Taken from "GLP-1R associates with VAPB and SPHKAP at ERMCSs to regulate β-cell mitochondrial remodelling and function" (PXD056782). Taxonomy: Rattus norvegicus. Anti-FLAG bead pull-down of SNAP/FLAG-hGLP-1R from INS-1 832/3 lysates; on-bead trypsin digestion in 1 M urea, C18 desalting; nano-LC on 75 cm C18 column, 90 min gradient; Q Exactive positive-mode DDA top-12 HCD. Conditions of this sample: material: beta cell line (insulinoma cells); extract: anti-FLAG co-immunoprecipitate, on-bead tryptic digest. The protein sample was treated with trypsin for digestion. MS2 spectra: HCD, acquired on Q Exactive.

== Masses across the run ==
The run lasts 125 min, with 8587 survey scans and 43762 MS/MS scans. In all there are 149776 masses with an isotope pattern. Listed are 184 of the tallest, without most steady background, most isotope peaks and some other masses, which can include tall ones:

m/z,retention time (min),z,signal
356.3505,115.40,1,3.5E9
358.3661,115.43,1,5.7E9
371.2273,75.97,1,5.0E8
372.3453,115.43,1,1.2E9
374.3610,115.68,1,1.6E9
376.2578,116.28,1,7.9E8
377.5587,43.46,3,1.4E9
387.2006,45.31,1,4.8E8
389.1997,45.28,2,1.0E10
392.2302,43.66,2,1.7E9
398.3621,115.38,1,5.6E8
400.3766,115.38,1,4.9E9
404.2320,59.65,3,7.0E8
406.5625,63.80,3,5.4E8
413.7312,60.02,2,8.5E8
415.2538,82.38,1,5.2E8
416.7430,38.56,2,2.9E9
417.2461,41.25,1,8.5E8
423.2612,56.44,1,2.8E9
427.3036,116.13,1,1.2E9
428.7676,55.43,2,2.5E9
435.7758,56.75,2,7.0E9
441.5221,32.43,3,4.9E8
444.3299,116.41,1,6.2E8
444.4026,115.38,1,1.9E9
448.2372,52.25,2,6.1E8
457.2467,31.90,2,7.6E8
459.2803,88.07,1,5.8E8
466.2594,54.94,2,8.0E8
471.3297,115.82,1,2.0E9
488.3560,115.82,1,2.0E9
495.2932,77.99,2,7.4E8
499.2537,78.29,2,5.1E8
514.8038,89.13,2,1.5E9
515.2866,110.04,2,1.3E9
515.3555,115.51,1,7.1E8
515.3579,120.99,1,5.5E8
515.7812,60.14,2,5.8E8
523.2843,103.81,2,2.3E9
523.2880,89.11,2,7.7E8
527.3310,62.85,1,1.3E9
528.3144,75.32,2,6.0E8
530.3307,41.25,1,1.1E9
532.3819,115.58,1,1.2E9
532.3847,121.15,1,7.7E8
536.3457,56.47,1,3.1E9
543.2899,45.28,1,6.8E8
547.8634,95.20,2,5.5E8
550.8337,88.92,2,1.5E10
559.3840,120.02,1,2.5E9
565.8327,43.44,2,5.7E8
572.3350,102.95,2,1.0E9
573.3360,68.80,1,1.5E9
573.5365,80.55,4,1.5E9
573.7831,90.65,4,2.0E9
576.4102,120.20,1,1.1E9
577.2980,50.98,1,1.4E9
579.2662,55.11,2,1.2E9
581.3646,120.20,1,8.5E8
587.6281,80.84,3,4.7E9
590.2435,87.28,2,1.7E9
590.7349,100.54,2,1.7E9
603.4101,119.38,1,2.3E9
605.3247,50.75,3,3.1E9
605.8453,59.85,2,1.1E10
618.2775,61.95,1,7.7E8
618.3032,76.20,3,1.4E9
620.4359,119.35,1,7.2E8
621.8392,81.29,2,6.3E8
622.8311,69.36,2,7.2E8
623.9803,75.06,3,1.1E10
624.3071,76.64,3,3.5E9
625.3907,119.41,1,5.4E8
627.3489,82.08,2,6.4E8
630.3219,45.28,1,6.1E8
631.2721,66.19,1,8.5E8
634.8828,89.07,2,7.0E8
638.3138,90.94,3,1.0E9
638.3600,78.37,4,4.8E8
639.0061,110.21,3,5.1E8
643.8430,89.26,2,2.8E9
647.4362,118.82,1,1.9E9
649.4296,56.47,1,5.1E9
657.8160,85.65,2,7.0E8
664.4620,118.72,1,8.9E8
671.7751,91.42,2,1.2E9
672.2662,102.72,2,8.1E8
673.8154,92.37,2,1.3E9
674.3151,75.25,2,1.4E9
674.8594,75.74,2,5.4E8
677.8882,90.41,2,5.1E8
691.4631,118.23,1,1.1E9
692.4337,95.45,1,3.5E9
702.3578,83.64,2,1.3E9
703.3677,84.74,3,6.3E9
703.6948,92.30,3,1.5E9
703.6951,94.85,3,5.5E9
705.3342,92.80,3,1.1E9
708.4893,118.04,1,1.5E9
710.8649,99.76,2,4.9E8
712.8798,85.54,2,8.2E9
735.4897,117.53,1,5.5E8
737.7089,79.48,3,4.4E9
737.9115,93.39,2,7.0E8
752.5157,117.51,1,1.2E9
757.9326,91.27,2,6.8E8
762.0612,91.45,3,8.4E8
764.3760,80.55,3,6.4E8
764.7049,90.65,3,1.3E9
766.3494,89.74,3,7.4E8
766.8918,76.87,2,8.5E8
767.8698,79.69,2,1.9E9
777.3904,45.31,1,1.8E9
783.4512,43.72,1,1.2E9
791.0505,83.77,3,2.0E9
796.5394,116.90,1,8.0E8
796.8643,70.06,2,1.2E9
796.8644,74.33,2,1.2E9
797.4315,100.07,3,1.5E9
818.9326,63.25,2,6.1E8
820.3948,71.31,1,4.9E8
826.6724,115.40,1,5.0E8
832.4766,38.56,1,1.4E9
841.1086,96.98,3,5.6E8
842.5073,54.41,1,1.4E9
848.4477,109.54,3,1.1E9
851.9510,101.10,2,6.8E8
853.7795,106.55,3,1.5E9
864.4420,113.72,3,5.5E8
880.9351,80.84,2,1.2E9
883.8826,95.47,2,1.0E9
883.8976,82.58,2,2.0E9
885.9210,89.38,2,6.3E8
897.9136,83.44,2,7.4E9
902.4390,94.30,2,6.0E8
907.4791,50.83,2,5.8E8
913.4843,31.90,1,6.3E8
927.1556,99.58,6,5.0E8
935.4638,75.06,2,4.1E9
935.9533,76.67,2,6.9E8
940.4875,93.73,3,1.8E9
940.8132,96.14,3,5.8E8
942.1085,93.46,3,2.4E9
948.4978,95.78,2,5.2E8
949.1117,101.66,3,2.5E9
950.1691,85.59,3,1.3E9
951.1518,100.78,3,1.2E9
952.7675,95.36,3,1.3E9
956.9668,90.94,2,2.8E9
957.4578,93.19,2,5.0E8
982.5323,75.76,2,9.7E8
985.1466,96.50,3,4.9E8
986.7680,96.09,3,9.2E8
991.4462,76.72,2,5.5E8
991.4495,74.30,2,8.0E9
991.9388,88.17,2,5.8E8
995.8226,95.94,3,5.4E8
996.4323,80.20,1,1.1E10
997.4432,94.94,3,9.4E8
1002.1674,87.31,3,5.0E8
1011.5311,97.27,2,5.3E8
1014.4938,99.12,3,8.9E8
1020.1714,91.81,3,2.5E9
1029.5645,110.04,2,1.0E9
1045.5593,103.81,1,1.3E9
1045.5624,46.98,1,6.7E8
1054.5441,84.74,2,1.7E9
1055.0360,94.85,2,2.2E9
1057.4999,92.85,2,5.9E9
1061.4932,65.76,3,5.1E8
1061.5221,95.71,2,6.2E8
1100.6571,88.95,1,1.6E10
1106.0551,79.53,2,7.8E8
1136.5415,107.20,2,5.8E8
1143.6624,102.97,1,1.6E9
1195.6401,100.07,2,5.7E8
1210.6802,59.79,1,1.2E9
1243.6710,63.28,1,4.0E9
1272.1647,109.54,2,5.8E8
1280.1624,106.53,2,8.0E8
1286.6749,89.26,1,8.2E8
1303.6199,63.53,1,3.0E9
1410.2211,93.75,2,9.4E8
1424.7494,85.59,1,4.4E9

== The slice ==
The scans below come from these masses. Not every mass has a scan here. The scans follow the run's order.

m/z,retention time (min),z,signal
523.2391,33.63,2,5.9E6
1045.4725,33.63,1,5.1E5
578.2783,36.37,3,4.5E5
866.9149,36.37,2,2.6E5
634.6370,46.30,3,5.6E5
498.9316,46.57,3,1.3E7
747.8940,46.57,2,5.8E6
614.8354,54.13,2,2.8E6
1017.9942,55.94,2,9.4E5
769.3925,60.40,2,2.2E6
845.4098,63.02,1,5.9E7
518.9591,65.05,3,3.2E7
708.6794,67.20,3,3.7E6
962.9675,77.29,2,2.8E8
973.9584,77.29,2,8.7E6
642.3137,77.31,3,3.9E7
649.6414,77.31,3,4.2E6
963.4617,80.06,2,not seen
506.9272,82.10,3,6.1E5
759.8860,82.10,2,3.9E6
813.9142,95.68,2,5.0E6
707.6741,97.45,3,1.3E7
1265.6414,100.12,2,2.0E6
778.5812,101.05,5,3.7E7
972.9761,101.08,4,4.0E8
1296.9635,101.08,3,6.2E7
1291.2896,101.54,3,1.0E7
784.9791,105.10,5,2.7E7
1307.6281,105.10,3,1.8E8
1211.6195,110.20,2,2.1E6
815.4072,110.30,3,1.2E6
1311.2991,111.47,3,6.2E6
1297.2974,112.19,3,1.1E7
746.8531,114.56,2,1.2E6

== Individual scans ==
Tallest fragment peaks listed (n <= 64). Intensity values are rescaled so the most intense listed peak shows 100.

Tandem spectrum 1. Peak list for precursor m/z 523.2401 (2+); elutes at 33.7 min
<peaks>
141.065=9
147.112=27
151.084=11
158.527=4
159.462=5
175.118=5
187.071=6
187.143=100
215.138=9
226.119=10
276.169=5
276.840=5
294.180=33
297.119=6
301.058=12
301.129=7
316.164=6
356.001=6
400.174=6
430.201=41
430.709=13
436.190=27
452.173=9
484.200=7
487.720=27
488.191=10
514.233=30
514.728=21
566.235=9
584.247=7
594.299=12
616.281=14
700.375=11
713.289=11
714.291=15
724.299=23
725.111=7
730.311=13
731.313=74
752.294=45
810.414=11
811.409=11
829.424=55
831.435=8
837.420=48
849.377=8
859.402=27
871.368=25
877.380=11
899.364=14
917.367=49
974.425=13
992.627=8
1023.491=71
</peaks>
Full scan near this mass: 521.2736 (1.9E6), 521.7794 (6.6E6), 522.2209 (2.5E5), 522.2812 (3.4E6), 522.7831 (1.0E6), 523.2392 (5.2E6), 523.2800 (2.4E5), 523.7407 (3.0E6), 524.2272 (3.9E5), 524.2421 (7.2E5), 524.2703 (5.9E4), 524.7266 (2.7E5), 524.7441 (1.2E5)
Best hit: ADKDYHFK with a sodium ion in place of a proton (+21.982 Da); the site is not settled
Conf.: 90%
Labelled peaks: 731.313 y5; 752.294 b6; 430.201 y6^2; 294.180 y2; 514.233 parent-H2O^2; 487.720 y7^2; 859.402 y6; 147.112 y1; 871.368 a7; 724.299 a6; 514.728 parent-NH3^2; 714.291 y5-NH3; 899.364 b7; 974.425 y7; 594.299 y4; 713.289 y5-H2O; 452.173 b4; 566.235 int(KD(+21.98)YH); 187.071 b2; 276.169 y2-H2O

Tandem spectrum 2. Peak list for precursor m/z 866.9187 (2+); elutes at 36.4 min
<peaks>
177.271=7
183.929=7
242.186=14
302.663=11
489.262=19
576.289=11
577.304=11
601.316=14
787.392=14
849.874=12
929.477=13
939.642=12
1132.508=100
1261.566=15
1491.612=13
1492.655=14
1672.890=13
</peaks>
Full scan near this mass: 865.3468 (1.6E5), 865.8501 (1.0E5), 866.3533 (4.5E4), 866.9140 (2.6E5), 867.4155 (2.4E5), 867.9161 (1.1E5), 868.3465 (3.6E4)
Best hit: LKTEEPSGAEDSPSGTK
Conf.: 90%
Labelled peaks: 1132.508 y12; 489.262 y5; 1261.566 y13; 601.316 b5; 242.186 b2; 576.289 y6

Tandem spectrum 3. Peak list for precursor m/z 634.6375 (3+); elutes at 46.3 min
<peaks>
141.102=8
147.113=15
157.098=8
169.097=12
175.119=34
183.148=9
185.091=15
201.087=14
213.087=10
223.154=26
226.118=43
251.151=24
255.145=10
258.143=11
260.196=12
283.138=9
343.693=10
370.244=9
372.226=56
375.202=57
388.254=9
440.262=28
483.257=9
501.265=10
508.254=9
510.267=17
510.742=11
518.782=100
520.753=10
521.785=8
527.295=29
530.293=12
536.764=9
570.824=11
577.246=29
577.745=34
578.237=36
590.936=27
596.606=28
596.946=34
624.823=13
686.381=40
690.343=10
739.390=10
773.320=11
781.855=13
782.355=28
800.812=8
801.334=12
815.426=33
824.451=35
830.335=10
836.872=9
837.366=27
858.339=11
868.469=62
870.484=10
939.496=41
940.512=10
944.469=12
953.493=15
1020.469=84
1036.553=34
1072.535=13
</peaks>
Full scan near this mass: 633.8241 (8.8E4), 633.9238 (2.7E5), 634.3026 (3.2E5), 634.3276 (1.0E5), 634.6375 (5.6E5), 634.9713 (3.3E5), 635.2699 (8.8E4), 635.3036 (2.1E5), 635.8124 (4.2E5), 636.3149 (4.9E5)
Best hit: LPQMETEGAEEGKEPQK with an M+1 precursor
Conf.: 99%
Labelled peaks: 372.226 y3; 686.381 y6; 596.946 y16^3 13C; 815.426 y7; 596.606 y16^3; 782.355 y14^2 13C; 837.366 y15-NH3^2; 147.113 y1; 781.855 y14^2; 1072.535 y10; 944.469 y8; 258.143 y2-NH3; 501.265 y4; 343.693 y6^2; 508.254 y9^2; 483.257 y4-H2O; 836.872 y15-H2O^2; 183.148 a2; 536.764 y10^2

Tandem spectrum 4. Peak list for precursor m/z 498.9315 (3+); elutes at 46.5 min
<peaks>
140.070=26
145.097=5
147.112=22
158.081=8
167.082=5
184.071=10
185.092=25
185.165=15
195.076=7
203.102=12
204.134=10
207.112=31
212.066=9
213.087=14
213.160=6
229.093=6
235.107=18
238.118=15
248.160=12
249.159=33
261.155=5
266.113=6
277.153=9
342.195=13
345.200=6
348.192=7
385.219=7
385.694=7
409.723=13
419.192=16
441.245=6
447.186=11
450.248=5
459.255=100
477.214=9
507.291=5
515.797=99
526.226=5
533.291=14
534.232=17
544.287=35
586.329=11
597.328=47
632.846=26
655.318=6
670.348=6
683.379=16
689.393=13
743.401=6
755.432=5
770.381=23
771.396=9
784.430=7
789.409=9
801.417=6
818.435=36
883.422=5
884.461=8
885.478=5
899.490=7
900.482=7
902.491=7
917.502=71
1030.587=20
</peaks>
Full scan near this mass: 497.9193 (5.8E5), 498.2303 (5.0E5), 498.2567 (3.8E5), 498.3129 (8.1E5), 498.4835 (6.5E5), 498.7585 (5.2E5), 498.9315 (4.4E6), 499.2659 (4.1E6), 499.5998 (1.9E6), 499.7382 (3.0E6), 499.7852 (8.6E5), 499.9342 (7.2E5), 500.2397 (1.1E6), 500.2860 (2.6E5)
Best hit: ETAYIVERPSTTK
Conf.: 99%
Labelled peaks: 459.255 y8^2; 515.797 y9^2; 917.502 y8; 597.328 y10^2; 818.435 y7; 249.159 int(YI-CO); 207.112 int(AY-CO); 632.846 y11^2; 185.092 int(PS); 147.112 y1; 1030.587 y9; 235.107 int(AY); 185.165 int(IV-CO); 213.087 b2-H2O; 533.291 y5; 409.723 y7^2; 689.393 y6; 203.102 a2; 248.160 y2; 447.186 b4-H2O; 277.153 int(YI); 385.219 int(VER); 900.482 y8-NH3; 899.490 y8-H2O; 348.192 int(AYI); 213.160 int(IV); 345.200 y6^2; 450.248 y8-H2O^2; 167.082 int(PS-H2O)

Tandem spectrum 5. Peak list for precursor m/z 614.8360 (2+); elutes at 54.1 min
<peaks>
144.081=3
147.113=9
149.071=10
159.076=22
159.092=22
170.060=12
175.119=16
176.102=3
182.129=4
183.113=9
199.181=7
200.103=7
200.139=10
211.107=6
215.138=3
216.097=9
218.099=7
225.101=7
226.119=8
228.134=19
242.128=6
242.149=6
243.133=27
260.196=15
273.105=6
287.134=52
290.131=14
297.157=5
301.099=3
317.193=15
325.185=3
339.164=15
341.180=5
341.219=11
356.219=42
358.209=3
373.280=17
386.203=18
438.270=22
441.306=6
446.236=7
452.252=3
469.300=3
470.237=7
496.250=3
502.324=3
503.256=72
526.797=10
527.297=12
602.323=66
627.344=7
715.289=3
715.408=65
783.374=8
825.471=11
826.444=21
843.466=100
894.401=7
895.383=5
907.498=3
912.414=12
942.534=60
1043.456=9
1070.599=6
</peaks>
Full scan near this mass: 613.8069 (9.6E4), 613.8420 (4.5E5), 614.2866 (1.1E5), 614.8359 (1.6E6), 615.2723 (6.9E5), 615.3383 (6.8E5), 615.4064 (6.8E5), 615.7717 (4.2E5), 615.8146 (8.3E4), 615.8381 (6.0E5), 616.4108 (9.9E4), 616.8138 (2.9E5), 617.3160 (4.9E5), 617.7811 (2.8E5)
Best hit: SAQVQLVGEAAR
Conf.: 99%
Labelled peaks: 843.466 y8; 503.256 y5; 602.323 y6; 715.408 y7; 942.534 y9; 287.134 b3; 159.076 b2; 826.444 y8-NH3; 228.134 int(QV); 386.203 b4; 175.119 y1; 317.193 y3; 527.297 y10-H2O^2 13C; 341.219 int(VQL); 526.797 y10-H2O^2; 200.139 int(QV-CO); 200.103 int(AQ); 446.236 y4; 627.344 b6; 242.149 int(QL); 1070.599 y10; 358.209 y7^2; 496.250 b5-H2O

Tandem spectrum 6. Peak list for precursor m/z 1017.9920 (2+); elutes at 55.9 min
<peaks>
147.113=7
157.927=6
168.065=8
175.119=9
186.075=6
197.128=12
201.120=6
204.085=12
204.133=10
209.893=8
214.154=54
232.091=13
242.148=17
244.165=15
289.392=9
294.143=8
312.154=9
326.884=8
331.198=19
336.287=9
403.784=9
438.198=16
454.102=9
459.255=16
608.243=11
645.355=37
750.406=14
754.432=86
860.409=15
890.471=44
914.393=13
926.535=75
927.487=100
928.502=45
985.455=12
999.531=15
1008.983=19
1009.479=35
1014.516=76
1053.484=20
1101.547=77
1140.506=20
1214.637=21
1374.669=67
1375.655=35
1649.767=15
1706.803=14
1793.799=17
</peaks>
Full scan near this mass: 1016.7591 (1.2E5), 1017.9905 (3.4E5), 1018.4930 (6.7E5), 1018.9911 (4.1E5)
Best hit: QISGSSTGCLSSPNASVQSPK
Conf.: 99%
Labelled peaks: 927.487 y9; 1101.547 y11; 1014.516 y10; 1374.669 y14; 214.154 a2; 645.355 y6; 1009.479 parent-NH3^2; 1214.637 y12; 1008.983 parent-H2O^2; 331.198 y3; 1793.799 y19; 242.148 b2; 459.255 y4; 1649.767 y17; 244.165 y2; 1706.803 y18; 232.091 int(SGS); 312.154 b3-NH3; 147.113 y1

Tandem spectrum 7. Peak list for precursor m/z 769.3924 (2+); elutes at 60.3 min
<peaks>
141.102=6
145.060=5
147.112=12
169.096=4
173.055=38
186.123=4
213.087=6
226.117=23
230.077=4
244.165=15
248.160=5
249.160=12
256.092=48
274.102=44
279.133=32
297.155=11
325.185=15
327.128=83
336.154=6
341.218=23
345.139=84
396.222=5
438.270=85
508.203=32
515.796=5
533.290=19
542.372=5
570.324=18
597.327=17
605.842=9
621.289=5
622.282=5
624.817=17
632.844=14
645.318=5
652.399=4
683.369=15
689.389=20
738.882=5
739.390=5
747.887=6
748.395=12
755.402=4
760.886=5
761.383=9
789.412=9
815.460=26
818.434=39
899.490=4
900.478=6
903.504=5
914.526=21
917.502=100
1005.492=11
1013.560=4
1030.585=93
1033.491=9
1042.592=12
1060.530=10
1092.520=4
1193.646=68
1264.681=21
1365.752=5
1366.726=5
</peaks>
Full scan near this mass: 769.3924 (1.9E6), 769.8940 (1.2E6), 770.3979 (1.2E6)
Relative to scan 4, the neutral mass is about 43.00 Da heavier. Shared peaks include that scan's y5, y6, y7, y8, y9, y9^2, y10^2 and y11^2.
Best hit: (+43.01)-ETAYIVERPSTTK
Conf.: 90%
Labelled peaks: 917.502 y8; 1030.585 y9; 345.139 b3; 327.128 b3-H2O; 1193.646 y10; 256.092 b2-H2O; 274.102 b2; 818.434 y7; 173.055 b1; 508.203 b4; 1264.681 y11; 689.389 y6; 533.290 y5; 597.327 y10^2; 683.369 y12^2; 632.844 y11^2; 147.112 y1; 1005.492 b8; 761.383 parent-NH3^2 13C; 900.478 y8-NH3; 336.154 int(TAY); 760.886 parent-NH3^2; 621.289 b5; 515.796 y9^2; 145.060 a1; 248.160 y2; 1013.560 y9-NH3; 899.490 y8-H2O

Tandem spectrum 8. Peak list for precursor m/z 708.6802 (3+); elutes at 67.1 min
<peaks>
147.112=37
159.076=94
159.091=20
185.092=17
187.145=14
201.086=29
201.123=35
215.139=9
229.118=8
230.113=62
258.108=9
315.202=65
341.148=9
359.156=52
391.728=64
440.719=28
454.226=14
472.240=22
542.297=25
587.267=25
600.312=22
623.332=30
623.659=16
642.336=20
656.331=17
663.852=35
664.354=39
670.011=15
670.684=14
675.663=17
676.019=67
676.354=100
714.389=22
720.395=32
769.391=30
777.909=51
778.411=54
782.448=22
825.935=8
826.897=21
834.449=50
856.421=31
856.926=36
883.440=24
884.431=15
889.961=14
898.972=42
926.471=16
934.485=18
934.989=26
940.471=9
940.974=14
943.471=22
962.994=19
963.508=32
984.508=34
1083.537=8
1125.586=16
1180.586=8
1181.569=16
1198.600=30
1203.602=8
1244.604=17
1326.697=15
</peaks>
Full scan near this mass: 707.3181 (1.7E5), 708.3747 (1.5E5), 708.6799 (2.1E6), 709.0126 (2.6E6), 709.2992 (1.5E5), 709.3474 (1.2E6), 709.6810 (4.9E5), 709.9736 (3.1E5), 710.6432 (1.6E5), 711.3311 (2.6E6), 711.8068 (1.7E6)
Best hit: TGAELDIKDVSDERLS(+79.97)PAK
Conf.: 90%
Labelled peaks: 676.354 parent-H3PO4^3 13C; 159.076 b2; 676.019 parent-H3PO4^3; 315.202 y3; 391.728 y7-H3PO4^2; 230.113 b3; 778.411 y14-H3PO4^2 13C; 359.156 b4; 777.909 y14-H3PO4^2; 834.449 y15-H3PO4^2; 898.972 y16-H3PO4^2; 664.354 y12-H3PO4^2 13C; 147.112 y1; 856.926 b16-H3PO4^2 13C; 663.852 y12-H3PO4^2; 201.123 y2-NH3; 984.508 y9-H3PO4; 720.395 y13-H3PO4^2; 856.421 b16-H3PO4^2; 1198.600 y11-H3PO4; 769.391 y13^2; 201.086 int(AE); 440.719 y7^2; 934.989 y17-H3PO4^2 13C; 587.267 b6; 542.297 y10-H3PO4^2; 883.440 y15^2; 472.240 b5; 943.471 b9; 782.448 y7-H3PO4; 826.897 y14^2; 962.994 y18-H3PO4^2; 934.485 y17-H3PO4^2; 1244.604 b12; 1326.697 y12-H3PO4; 454.226 b5-H2O; 940.974 b18-H3PO4^2 13C; 341.148 b4-H2O; 940.471 b18-H3PO4^2; 258.108 int(GAE); 229.118 int(LD)

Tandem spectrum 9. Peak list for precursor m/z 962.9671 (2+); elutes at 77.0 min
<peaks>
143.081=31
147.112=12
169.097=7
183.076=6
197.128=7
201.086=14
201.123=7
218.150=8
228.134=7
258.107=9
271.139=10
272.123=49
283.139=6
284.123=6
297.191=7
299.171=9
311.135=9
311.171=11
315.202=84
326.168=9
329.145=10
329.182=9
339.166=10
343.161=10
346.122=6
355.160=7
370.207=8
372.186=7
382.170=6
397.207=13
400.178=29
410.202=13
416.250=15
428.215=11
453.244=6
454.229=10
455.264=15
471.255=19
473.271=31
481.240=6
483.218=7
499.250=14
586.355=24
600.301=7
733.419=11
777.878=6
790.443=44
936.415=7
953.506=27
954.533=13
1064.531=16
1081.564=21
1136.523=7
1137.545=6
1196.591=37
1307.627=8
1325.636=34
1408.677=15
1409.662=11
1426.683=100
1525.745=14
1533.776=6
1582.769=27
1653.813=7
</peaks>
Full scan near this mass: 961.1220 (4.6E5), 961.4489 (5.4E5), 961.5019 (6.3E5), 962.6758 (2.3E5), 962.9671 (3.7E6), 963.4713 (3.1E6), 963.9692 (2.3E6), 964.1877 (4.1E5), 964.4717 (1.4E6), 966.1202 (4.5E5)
Best hit: AAEAGVTEDQYGFLGTPAK
Conf.: 99%
Labelled peaks: 1426.683 y13; 315.202 y3; 272.123 b3; 790.443 y8; 1196.591 y11; 1325.636 y12; 143.081 b2; 473.271 y5; 400.178 b5; 953.506 y9; 1582.769 y15; 586.355 y6; 1081.564 y10; 471.255 a6; 1064.531 y10-NH3; 455.264 y5-H2O; 416.250 y4; 1408.677 y13-H2O; 201.086 int(AE); 1525.745 y14; 499.250 b6; 147.112 y1; 733.419 y7; 1409.662 y13-NH3; 329.145 int(AEAG); 343.161 b4; 329.182 int(AGVT); 258.107 int(EAG); 218.150 y2; 1307.627 y12-H2O; 1653.813 y16; 169.097 int(PA); 372.186 a5; 228.134 int(AGV); 297.191 y3-H2O; 600.301 b7; 201.123 y2-NH3; 382.170 b5-H2O; 183.076 int(AE-H2O); 346.122 int(TED); 481.240 b6-H2O

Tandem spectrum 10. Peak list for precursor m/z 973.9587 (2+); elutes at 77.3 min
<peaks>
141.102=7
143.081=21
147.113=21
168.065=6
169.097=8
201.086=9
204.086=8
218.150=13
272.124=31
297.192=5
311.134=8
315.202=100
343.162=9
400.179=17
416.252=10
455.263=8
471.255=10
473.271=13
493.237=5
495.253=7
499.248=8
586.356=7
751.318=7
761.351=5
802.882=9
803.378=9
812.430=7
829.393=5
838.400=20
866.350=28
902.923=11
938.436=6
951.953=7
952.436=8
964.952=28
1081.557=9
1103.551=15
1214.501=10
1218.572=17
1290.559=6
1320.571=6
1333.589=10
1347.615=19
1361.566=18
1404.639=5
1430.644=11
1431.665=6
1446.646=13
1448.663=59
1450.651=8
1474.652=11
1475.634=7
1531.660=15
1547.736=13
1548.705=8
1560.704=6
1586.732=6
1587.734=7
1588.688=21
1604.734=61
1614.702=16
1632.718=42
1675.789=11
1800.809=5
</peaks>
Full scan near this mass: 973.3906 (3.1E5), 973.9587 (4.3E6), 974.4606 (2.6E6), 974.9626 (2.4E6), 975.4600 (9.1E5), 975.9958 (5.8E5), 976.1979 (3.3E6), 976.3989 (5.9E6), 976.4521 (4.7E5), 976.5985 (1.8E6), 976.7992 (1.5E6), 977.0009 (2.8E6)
Relative to scan 9, the neutral mass is about 21.98 Da heavier. Recurring here: scan 9's b6, y1, y2, y3, y4, y5, y6 and y10. Shifted by that mass: scan 9's y12 to 1347.615, y13 to 1448.663, y14 to 1547.736, y15 to 1604.734, y16 to 1675.789.
Best hit: AAEAGVTEDQYGFLGTPAK plus a sodium ion in place of a proton (+21.982 Da), site not determined
Conf.: 90%
Labelled peaks: 315.202 y3; 1604.734 y15; 1448.663 y13; 1632.718 b16; 272.124 b3; 964.952 parent-H2O^2; 866.350 b9; 143.081 b2; 147.113 y1; 838.400 y16^2; 1347.615 y12; 1361.566 b13; 400.179 b5; 1614.702 b16-H2O; 1531.660 b15; 1547.736 y14; 473.271 y5; 1446.646 a14; 218.150 y2; 1474.652 b14; 902.923 y17^2; 1675.789 y16; 1430.644 y13-H2O; 416.252 y4; 1214.501 b12; 471.255 a6; 803.378 y15^2 13C; 1081.557 y10; 343.162 b4; 802.882 y15^2; 201.086 int(AE); 499.248 b6; 169.097 int(PA); 455.263 y5-H2O; 751.318 b8; 586.356 y6; 1587.734 y15-NH3; 141.102 int(PA-CO); 938.436 y18^2; 1586.732 y15-H2O; 297.192 y3-H2O; 1800.809 b18; 829.393 y16-H2O^2

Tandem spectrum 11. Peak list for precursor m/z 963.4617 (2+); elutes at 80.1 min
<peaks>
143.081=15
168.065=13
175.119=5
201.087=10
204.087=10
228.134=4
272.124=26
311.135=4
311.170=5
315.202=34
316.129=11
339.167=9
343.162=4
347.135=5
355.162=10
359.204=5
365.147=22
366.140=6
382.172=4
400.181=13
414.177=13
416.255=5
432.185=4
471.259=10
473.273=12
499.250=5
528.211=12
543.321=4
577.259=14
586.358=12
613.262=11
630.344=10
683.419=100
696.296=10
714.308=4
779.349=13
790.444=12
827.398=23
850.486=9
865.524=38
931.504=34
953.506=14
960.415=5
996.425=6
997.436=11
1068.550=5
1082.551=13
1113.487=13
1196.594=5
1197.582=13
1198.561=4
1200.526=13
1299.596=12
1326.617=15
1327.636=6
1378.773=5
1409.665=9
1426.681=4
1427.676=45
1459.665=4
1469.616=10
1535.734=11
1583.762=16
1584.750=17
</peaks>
Relative to scan 9, this peptide measures about 0.99 Da heavier. The peaks in common include scan 9's b5, b6, y3, y4, y5, y6, y8 and y9. Shifted by that mass: scan 9's y10 to 1082.551, y11 to 1197.582, y12 to 1326.617, y13 to 1427.676, y15 to 1583.762.
Best hit: AAEAGVTEDQ(+0.98)YGFLGTPAK
Conf.: 99%
Labelled peaks: 1427.676 y13; 315.202 y3; 272.124 b3; 1583.762 y15; 143.081 b2; 1326.617 y12; 953.506 y9; 1082.551 y10; 1197.582 y11; 400.181 b5; 586.358 y6; 790.444 y8; 473.273 y5; 471.259 a6; 1409.665 y13-H2O; 499.250 b6; 416.255 y4; 228.134 int(AGV); 382.172 b5-H2O; 343.162 b4

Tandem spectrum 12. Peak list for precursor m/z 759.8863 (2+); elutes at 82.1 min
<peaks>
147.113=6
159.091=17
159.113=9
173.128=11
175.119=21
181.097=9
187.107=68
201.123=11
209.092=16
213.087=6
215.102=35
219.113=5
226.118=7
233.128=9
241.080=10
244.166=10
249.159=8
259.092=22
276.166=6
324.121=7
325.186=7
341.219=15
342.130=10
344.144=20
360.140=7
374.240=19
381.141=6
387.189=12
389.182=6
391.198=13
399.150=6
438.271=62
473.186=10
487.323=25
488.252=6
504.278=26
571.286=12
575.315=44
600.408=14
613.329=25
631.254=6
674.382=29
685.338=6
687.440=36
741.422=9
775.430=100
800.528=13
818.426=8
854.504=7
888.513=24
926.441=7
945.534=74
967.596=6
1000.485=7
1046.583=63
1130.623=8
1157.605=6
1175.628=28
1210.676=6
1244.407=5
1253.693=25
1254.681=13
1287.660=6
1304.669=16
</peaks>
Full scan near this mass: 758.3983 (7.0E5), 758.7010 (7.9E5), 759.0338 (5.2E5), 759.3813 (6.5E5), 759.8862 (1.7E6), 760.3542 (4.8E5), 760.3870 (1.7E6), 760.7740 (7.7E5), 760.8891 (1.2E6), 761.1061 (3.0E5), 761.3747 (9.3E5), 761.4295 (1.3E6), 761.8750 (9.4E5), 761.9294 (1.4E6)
Best hit: DVEETGITVASLER
Conf.: 99%
Labelled peaks: 775.430 y7; 945.534 y9; 187.107 a2; 1046.583 y10; 575.315 y5; 215.102 b2; 674.382 y6; 1175.628 y11; 504.278 y4; 888.513 y8; 259.092 int(EE); 175.119 y1; 344.144 b3; 1304.669 y12; 173.128 int(TV-CO); 201.123 int(TV); 342.130 int(EET-H2O); 241.080 int(EE-H2O); 473.186 b4; 926.441 b9-H2O; 360.140 int(EET); 1157.605 y11-H2O; 631.254 b6

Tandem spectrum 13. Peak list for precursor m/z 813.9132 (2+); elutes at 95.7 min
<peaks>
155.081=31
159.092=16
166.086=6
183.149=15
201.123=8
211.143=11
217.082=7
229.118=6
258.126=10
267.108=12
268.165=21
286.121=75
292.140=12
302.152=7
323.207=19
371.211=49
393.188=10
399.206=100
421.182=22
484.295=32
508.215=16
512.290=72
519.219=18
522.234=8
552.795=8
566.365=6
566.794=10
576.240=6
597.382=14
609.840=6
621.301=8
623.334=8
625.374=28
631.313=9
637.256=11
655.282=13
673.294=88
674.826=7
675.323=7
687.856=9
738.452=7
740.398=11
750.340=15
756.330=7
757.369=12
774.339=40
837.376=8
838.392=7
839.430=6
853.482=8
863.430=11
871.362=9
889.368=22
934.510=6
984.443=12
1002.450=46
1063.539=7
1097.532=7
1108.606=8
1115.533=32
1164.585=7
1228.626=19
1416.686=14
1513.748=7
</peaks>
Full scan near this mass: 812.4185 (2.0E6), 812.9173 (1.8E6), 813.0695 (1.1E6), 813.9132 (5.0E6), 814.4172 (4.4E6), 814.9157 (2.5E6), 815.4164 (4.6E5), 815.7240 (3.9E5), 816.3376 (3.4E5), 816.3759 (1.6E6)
Best hit: IPGMLIIDTPGHESF
Conf.: 99%
Labelled peaks: 399.206 b4; 673.294 y6; 286.121 int(PGM); 512.290 b5; 371.211 a4; 1002.450 y9; 774.339 y7; 1115.533 y10; 484.295 a5; 155.081 int(PG); 625.374 b6; 421.182 int(PGHE); 889.368 y8; 268.165 b3; 1228.626 y11; 519.219 y4; 508.215 int(PGHES); 183.149 a2; 1416.686 y13; 597.382 a6; 655.282 y6-H2O; 267.108 int(HE); 292.140 int(PGH); 757.369 y14^2; 984.443 y9-H2O; 211.143 b2; 393.188 int(TPGH); 687.856 b13^2; 871.362 y8-H2O; 1108.606 b11; 853.482 b8; 201.123 int(ID-CO); 623.334 b12^2; 217.082 int(DT); 1097.532 y10-H2O; 738.452 b7; 756.330 y7-H2O; 1513.748 y14; 302.152 int(GML); 166.086 y1; 576.240 y5; 229.118 int(ID)

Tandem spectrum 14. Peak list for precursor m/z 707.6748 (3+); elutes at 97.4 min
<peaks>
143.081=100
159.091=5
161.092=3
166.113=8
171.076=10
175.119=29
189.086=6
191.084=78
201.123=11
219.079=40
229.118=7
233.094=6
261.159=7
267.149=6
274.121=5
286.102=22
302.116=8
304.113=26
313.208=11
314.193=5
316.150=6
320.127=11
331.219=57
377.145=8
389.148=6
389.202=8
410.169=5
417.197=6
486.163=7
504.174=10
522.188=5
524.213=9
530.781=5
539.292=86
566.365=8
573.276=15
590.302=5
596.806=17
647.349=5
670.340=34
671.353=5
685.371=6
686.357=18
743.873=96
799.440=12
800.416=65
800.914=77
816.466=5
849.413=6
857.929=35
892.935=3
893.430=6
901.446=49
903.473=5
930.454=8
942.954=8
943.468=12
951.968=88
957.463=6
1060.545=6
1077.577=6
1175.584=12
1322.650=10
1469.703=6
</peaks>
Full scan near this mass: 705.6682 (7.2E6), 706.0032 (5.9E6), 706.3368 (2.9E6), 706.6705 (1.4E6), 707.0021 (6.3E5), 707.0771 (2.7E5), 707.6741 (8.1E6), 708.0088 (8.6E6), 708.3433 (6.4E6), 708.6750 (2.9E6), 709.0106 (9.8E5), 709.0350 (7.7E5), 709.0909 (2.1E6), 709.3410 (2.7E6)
Best hit: SMTSDIFFDNFIISGDRR
Conf.: 99%
Labelled peaks: 743.873 y12^2; 951.968 y16^2; 539.292 y9^2; 191.084 a2; 800.914 y13^2 13C; 800.416 y13^2; 331.219 y2; 901.446 y15^2; 219.079 b2; 857.929 y14^2; 670.340 y11^2; 175.119 y1; 304.113 int(TSD); 286.102 int(TSD-H2O); 686.357 y6-NH3; 596.806 y10^2; 573.276 y5-NH3; 799.440 y7-NH3; 1175.584 y10-NH3; 201.123 int(IS); 320.127 b3; 313.208 y2-H2O; 171.076 int(TS-H2O); 1322.650 y11-NH3; 504.174 b5-H2O; 524.213 int(FFDN); 166.113 y2^2; 302.116 b3-H2O; 377.145 int(FDN); 261.159 int(IF); 229.118 int(DI); 389.148 b4-H2O; 849.413 y14-NH3^2; 1060.545 y9-NH3; 893.430 y15-NH3^2 13C; 316.150 int(SDI); 685.371 y6-H2O; 233.094 int(MT); 1077.577 y9; 1469.703 y12-NH3; 189.086 int(TS); 417.197 int(TSDI); 590.302 y5; 530.781 y9-NH3^2; 314.193 y2-NH3; 522.188 b5; 410.169 int(FFD); 816.466 y7; 892.935 y15-NH3^2; 161.092 int(TS-CO)

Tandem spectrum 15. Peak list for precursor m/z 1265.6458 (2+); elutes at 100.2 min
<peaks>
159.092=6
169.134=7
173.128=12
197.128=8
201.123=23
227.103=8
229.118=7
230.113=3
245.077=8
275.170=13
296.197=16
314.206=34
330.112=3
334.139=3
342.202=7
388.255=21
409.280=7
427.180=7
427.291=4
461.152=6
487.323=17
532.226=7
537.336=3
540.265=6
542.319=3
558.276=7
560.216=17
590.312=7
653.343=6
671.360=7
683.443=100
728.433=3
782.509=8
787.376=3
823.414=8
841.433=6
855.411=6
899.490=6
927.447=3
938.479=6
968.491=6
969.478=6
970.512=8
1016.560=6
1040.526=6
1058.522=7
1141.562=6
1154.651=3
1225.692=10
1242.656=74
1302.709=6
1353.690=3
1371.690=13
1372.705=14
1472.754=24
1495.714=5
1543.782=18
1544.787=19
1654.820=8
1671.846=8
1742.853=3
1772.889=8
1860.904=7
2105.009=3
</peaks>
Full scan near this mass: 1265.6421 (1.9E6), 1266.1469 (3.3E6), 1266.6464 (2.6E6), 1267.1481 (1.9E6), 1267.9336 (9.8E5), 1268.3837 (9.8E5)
Best hit: SILIDESTQATEPECMVPVVLGAK
Conf.: 99%
Labelled peaks: 683.443 y7; 1242.656 y12; 314.206 b3; 1472.754 y14; 201.123 b2; 388.255 y4; 1544.787 y15 13C; 1543.782 y15; 560.216 int(PECMV); 487.323 y5; 296.197 b3-H2O; 1372.705 y13 13C; 1371.690 y13; 275.170 y3; 173.128 a2; 227.103 int(EP); 197.128 int(VP); 245.077 int(DE); 782.509 y8; 1772.889 y17; 1671.846 y16; 1654.820 y16-NH3; 169.134 int(VP-CO); 671.360 b6; 229.118 int(ID); 409.280 b4-H2O; 342.202 int(LID); 969.478 b9-H2O; 1040.526 b10-H2O; 1141.562 b11-H2O; 461.152 int(PECM); 841.433 b8-H2O; 1016.560 y10; 653.343 b6-H2O; 427.291 b4; 230.113 int(TQ); 330.112 int(PEC); 542.319 b5; 537.336 int(PVVLGA); 1353.690 y13-H2O

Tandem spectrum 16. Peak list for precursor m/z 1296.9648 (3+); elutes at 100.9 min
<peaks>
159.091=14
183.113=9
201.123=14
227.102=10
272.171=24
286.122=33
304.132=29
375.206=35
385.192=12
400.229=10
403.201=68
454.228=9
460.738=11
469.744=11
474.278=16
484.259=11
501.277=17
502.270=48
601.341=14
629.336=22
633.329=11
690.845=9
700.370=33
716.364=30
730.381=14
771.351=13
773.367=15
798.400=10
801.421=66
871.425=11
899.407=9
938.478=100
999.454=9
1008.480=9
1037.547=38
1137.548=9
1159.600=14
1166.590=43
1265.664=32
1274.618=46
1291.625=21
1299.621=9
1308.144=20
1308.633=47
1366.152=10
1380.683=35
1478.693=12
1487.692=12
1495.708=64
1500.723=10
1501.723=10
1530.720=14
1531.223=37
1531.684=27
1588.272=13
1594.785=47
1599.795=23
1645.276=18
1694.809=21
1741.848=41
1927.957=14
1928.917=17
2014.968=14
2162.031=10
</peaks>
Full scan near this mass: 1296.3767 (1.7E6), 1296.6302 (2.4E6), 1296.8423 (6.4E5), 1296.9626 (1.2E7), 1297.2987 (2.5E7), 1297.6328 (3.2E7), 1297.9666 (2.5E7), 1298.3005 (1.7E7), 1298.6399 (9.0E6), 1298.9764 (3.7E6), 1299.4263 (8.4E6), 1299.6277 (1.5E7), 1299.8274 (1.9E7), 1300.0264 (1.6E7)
Best hit: VTCVVVDISKDDPEVQFSWFVDDVEVHTAQTQPR
Conf.: 99%
Labelled peaks: 938.478 y8; 403.201 b4; 801.421 y7; 1495.708 y13; 502.270 b5; 1594.785 y14; 1274.618 b12; 1166.590 y10; 1741.848 y15; 1037.547 y9; 1531.223 y26^2 13C; 375.206 a4; 1380.683 y12; 700.370 y6; 286.122 b3-H2O; 1265.664 y11; 716.364 b7; 304.132 b3; 272.171 y2; 1599.795 b15; 629.336 y5; 1694.809 b30^2; 501.277 y4; 601.341 b6; 2014.968 y17; 1530.720 y26^2; 201.123 b2; 1159.600 b11; 159.091 W immonium; 385.192 b4-H2O; 1478.693 y13-NH3; 469.744 y8^2; 460.738 y8-H2O^2; 484.259 b5-H2O; 633.329 y11^2; 871.425 y15^2; 400.229 y3; 1501.723 b14 13C; 1500.723 b14; 227.102 int(PE); 2162.031 y18; 1299.621 y22-NH3^2; 454.228 int(PEVQ); 690.845 y12^2; 183.113 b2-H2O

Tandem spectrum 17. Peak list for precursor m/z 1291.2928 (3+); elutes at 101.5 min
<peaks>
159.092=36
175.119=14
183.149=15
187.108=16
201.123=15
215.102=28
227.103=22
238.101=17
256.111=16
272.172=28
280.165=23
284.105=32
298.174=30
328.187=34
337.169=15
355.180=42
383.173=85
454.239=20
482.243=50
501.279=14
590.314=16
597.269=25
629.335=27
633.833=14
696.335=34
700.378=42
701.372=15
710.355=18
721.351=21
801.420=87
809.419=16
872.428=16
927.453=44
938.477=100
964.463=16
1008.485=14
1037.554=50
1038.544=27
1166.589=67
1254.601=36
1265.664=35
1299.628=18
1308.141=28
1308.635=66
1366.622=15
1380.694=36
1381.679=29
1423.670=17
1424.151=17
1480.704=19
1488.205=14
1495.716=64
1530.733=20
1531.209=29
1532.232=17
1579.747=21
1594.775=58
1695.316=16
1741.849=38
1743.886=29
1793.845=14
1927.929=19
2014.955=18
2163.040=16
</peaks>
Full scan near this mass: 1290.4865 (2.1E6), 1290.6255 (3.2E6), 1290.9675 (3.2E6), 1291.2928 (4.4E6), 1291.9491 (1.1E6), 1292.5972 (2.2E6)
Best hit: unknown

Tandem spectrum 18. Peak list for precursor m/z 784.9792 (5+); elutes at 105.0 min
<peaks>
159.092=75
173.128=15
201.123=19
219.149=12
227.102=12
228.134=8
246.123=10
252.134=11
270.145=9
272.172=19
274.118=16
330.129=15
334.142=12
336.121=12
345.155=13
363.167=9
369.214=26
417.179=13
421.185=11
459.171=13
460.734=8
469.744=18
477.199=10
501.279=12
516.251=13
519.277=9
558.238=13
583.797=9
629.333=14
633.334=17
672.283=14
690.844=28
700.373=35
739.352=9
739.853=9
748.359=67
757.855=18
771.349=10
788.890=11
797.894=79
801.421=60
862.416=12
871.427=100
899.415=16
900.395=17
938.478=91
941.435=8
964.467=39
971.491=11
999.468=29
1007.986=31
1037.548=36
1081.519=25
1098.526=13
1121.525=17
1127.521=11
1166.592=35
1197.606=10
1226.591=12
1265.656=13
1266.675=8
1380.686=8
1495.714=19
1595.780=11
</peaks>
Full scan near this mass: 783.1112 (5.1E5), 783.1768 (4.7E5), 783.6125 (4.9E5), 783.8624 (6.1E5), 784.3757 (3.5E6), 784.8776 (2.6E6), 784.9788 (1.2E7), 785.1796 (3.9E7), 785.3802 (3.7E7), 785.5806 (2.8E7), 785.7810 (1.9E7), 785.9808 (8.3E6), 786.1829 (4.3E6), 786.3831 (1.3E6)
Compared with scan 16, the neutral mass is about 31.99 Da heavier. The peaks in common include that scan's y8^2, y9, y10, y11, y12, y12^2, y13 and y15^2. Shifted by that mass: scan 16's b3 to 336.121, b7 to 748.359.
Best hit: VTC(+31.99)VVVDISKDDPEVQFSWFVDDVEVHTAQTQPR
Conf.: 85%
Labelled peaks: 871.427 y15^2; 938.478 y8; 797.894 y14^2; 159.092 W immonium; 748.359 b7; 801.421 y7; 964.467 y16^2; 1037.548 y9; 1166.592 y10; 700.373 y6; 1007.986 y17^2; 999.468 y17-NH3^2; 690.844 y12^2; 1081.519 y18^2; 201.123 b2; 1495.714 y13; 272.172 y2; 469.744 y8^2; 757.855 b14-H2O^2; 274.118 int(SW); 173.128 a2; 330.129 int(VDD); 629.333 y5; 516.251 b5-H2O; 417.179 b4-H2O; 459.171 int(DDVE); 1265.656 y11; 345.155 int(QFS-H2O); 501.279 y4; 336.121 b3; 862.416 y15-H2O^2; 334.142 int(C(+31.99)VV); 227.102 int(PE); 421.185 int(FSW); 788.890 y14-H2O^2; 477.199 int(FVDD); 246.123 int(SW-CO); 739.853 y13-NH3^2; 583.797 y10^2; 519.277 y9^2; 363.167 int(QFS); 739.352 y13-H2O^2; 1380.686 y12; 228.134 int(VQ); 460.734 y8-H2O^2

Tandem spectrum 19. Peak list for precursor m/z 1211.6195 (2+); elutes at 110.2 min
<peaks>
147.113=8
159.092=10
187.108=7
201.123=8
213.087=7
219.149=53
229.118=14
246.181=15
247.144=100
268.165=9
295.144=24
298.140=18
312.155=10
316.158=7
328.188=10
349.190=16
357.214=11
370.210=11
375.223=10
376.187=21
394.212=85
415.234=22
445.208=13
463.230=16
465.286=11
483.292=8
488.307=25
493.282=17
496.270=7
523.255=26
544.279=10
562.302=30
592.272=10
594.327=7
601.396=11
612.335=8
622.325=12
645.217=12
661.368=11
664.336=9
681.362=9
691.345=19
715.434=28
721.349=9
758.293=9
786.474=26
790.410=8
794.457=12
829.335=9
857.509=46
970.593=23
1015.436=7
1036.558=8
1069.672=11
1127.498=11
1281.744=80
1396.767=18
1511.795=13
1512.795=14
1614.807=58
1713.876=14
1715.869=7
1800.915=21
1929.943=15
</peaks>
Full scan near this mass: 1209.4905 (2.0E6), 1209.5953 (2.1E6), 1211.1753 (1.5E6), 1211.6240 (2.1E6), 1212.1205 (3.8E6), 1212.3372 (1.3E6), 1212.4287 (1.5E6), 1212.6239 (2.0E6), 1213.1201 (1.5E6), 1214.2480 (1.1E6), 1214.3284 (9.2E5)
Best hit: VFFVESVCDDPDVIAANILEVK
Conf.: 99%
Labelled peaks: 247.144 b2; 394.212 b3; 1281.744 y12; 1614.807 y15; 219.149 a2; 857.509 y8; 715.434 y6; 523.255 int(FFVE); 786.474 y7; 488.307 y4; 295.144 int(FF); 970.593 y9; 376.187 int(FVE); 1800.915 y17; 691.345 b6-H2O; 1396.767 y13; 493.282 b4; 246.181 y2; 1929.943 y18; 1713.876 y16; 229.118 int(VE); 1512.795 y14 13C; 1511.795 y14; 622.325 b5; 601.396 y5; 1069.672 y10; 465.286 a4; 357.214 y3-H2O; 370.210 int(IAAN); 312.155 int(PDV); 375.223 y3; 328.188 int(DVI); 147.113 y1; 201.123 int(VE-CO); 790.410 b7-H2O; 594.327 a5; 187.108 int(SV); 213.087 int(DP)

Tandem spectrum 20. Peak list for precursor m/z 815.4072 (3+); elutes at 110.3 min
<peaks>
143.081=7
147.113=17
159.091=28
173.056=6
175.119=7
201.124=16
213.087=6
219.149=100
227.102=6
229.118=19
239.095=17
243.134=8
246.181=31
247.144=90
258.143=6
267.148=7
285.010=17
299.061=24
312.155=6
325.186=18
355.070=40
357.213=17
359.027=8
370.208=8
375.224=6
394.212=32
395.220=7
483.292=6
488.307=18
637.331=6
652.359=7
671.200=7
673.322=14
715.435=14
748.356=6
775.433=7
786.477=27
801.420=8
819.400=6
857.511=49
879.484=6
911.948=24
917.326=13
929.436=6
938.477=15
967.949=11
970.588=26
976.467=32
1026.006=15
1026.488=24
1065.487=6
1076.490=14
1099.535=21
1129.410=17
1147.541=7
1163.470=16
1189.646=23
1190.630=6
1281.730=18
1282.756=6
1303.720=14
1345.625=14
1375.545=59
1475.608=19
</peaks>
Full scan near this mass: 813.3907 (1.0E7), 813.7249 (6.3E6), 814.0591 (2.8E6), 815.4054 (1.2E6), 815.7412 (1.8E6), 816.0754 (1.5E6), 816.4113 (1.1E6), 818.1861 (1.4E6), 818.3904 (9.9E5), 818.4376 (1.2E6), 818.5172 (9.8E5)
Compared with scan 19, the neutral mass is about 21.98 Da heavier. Shared peaks include that scan's y1, y2, y3, y4, y6, y7, y8 and y9. Moved by the same mass: that scan's y12 to 1303.720.
Best hit: VFFVESVCDDPDVIAANILEVK with a sodium ion in place of a proton (+21.982 Da); the site is not settled
Conf.: 90%
Labelled peaks: 219.149 a2; 247.144 b2; 1375.545 b12; 857.511 y8; 976.467 y18^2; 394.212 b3; 246.181 y2; 786.477 y7; 970.588 y9; 911.948 y17^2; 1189.646 y11-NH3; 1099.535 y20^2; 229.118 int(VE); 488.307 y4; 357.213 y3-H2O; 147.113 y1; 201.124 int(VE-CO); 1026.006 y19^2; 1303.720 y12; 715.435 y6; 967.949 y18-NH3^2; 370.208 int(IAAN); 243.134 int(LE); 652.359 y12^2; 143.081 int(AA); 213.087 int(DP); 375.224 y3

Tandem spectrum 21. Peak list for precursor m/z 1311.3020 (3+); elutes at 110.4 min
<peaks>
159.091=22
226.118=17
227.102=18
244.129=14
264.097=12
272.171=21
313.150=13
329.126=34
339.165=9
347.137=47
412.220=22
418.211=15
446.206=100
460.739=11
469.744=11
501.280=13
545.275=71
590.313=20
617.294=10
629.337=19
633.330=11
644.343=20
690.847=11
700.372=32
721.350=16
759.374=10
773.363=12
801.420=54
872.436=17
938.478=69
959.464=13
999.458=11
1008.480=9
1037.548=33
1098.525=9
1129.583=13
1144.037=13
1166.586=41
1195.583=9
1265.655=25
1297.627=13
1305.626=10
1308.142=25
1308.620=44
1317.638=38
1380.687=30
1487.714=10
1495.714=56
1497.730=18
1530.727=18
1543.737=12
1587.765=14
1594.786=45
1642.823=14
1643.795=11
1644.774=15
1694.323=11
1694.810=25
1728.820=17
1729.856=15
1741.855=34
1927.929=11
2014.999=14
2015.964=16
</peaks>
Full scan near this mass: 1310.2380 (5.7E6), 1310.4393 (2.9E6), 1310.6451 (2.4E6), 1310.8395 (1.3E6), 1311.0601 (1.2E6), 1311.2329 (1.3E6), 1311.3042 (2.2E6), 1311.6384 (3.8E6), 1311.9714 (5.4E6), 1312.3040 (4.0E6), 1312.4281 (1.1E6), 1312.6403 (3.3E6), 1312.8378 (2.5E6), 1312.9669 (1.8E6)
Against scan 16, this peptide measures about 43.01 Da heavier. The peaks in common include that scan's y11, y11^2, y12, y12^2, y13, y14, y15 and y26^2. Shifted by that mass: scan 16's b2 to 244.129, b3 to 347.137, b4 to 446.206, b5 to 545.275, b6 to 644.343.
Best hit: (+43.01)-VTCVVVDISKDDPEVQFSWFVDDVEVHTAQTQPR
Conf.: 85%
Labelled peaks: 446.206 b4; 545.275 b5; 938.478 y8; 1495.714 y13; 801.420 y7; 347.137 b3; 1594.786 y14; 1166.586 y10; 1317.638 b12; 329.126 b3-H2O; 1741.855 y15; 1037.548 y9; 700.372 y6; 1380.687 y12; 1265.655 y11; 1308.142 y22^2; 159.091 W immonium; 272.171 y2; 644.343 b6; 629.337 y5; 1497.730 b26^2; 227.102 int(PE); 1530.727 y26^2; 226.118 b2-H2O; 418.211 a4; 1644.774 y28^2; 1642.823 b15; 244.129 b2; 501.280 y4; 959.464 b17^2; 1543.737 b14; 1927.929 y16; 690.847 y12^2; 999.458 y17-NH3^2; 1694.323 y29^2; 469.744 y8^2; 460.739 y8-H2O^2; 633.330 y11^2; 759.374 b7; 1305.626 parent-NH3^3

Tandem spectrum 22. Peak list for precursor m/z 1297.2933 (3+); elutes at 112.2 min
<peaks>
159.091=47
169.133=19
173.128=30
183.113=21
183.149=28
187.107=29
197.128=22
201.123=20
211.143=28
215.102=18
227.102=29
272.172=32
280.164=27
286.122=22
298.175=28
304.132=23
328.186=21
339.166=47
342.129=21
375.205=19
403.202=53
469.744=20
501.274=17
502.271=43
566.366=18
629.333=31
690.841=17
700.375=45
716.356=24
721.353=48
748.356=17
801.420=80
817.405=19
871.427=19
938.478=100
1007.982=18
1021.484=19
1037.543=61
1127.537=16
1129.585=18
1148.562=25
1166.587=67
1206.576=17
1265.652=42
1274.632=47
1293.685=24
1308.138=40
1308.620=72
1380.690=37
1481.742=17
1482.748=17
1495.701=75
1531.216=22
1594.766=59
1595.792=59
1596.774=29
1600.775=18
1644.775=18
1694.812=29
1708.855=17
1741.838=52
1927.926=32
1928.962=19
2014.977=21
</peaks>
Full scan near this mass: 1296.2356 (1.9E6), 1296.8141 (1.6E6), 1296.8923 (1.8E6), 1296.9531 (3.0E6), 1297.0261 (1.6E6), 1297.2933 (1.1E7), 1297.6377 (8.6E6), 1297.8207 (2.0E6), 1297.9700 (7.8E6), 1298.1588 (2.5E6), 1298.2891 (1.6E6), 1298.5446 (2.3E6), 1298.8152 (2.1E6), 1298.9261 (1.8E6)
Best hit: VTCVVVDISKDDPEVQ(+0.98)FSWFVDDVEVHTAQTQPR
Conf.: 45%
Competing matches: VTCVVVDISKDDPEVQFSWFVDDVEVHTAQTQPR with an M+1 precursor (20%)
Labelled peaks, taking the likeliest candidate: 938.478 y8; 801.420 y7; 1495.701 y13; 1308.620 y22^2; 1166.587 y10; 1037.543 y9; 1594.766 y14; 403.202 b4; 1741.838 y15; 159.091 W immonium; 1274.632 b12; 700.375 y6; 502.271 b5; 1265.652 y11; 1380.690 y12; 272.172 y2; 1927.926 y16; 629.333 y5; 173.128 a2; 227.102 int(PE); 187.107 int(VD-CO); 1694.812 y29^2; 1148.562 b20^2; 716.356 b7; 304.132 b3; 286.122 b3-H2O; 1531.216 y26^2; 183.113 b2-H2O; 342.129 int(DPE); 2014.977 y17; 328.186 int(VDI); 201.123 b2; 469.744 y8^2; 375.205 a4; 871.427 y15^2; 1007.982 y17^2; 215.102 int(VD); 501.274 y4; 690.841 y12^2; 748.356 y13^2

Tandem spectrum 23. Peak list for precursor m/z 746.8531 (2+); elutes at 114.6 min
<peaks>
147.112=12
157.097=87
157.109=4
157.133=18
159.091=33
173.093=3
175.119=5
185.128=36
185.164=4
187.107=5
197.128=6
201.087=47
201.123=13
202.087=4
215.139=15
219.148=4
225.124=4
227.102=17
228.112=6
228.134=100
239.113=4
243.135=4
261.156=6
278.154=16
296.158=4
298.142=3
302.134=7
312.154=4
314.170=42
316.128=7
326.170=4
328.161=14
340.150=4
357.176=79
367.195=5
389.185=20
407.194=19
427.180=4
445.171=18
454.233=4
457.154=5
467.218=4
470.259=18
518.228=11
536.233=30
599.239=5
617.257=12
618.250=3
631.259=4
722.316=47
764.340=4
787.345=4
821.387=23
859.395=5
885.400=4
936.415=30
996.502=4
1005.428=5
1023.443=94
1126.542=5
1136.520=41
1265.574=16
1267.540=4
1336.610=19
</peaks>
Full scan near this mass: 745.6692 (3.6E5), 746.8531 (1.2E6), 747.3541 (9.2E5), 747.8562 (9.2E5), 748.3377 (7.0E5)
Best hit: (+43.01)-LAEISDVWEEMK
Conf.: 90%
Labelled peaks: 228.134 b2; 1023.443 y8; 157.097 b1; 357.176 b3; 722.316 y5; 201.087 int(AE); 314.170 int(AEI); 1136.520 y9; 159.091 W immonium; 536.233 y4; 936.415 y7; 821.387 y6; 389.185 y3-H2O; 407.194 y3; 1336.610 y11; 470.259 b4; 445.171 int(WEE); 1265.574 y10; 278.154 y2; 215.139 int(EI-CO); 201.123 int(IS); 147.112 y1; 518.228 y4-H2O; 316.128 int(WE); 302.134 int(SDV); 1005.428 y8-H2O; 296.158 int(AEI-H2O); 243.135 int(EI); 202.087 int(AE) 13C; 225.124 int(EI-H2O); 173.093 int(AE-CO)

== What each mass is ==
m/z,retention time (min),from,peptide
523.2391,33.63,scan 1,ADKDYHFK + a sodium ion in place of a proton (+21.982 Da) (site open)
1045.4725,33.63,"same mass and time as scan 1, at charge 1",ADKDYHFK with a sodium ion in place of a proton (+21.982 Da) (unlocalised)
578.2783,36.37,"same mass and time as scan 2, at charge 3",LKTEEPSGAEDSPSGTK
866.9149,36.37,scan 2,LKTEEPSGAEDSPSGTK
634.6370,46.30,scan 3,LPQMETEGAEEGKEPQK with an M+1 precursor
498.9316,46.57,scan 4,ETAYIVERPSTTK
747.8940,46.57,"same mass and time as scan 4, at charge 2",ETAYIVERPSTTK
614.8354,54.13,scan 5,SAQVQLVGEAAR
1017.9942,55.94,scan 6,QISGSSTGCLSSPNASVQSPK
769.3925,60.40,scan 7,(+43.01)-ETAYIVERPSTTK
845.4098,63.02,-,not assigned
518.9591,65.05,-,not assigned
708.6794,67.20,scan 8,TGAELDIKDVSDERLS(+79.97)PAK
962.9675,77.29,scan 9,AAEAGVTEDQYGFLGTPAK
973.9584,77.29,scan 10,AAEAGVTEDQYGFLGTPAK with a sodium ion in place of a proton (+21.982 Da) (unlocalised)
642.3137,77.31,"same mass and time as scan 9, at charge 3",AAEAGVTEDQYGFLGTPAK
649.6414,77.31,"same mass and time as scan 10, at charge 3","AAEAGVTEDQYGFLGTPAK, carrying a sodium ion in place of a proton (+21.982 Da) at an undetermined site"
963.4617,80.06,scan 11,AAEAGVTEDQ(+0.98)YGFLGTPAK
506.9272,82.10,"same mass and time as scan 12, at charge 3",DVEETGITVASLER
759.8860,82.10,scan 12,DVEETGITVASLER
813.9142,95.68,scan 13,IPGMLIIDTPGHESF
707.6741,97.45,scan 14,SMTSDIFFDNFIISGDRR
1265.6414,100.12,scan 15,SILIDESTQATEPECMVPVVLGAK
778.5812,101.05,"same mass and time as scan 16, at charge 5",VTCVVVDISKDDPEVQFSWFVDDVEVHTAQTQPR
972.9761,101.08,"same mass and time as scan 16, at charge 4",VTCVVVDISKDDPEVQFSWFVDDVEVHTAQTQPR
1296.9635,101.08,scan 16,VTCVVVDISKDDPEVQFSWFVDDVEVHTAQTQPR
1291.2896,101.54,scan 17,not assigned
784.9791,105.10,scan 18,VTC(+31.99)VVVDISKDDPEVQFSWFVDDVEVHTAQTQPR
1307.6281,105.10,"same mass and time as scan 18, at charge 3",VTC(+31.99)VVVDISKDDPEVQFSWFVDDVEVHTAQTQPR
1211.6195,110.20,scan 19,VFFVESVCDDPDVIAANILEVK
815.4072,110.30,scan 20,"VFFVESVCDDPDVIAANILEVK plus a sodium ion in place of a proton (+21.982 Da), site not determined"
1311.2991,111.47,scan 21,(+43.01)-VTCVVVDISKDDPEVQFSWFVDDVEVHTAQTQPR
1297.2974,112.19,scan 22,VTCVVVDISKDDPEVQ(+0.98)FSWFVDDVEVHTAQTQPR (only a guess)
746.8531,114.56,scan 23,(+43.01)-LAEISDVWEEMK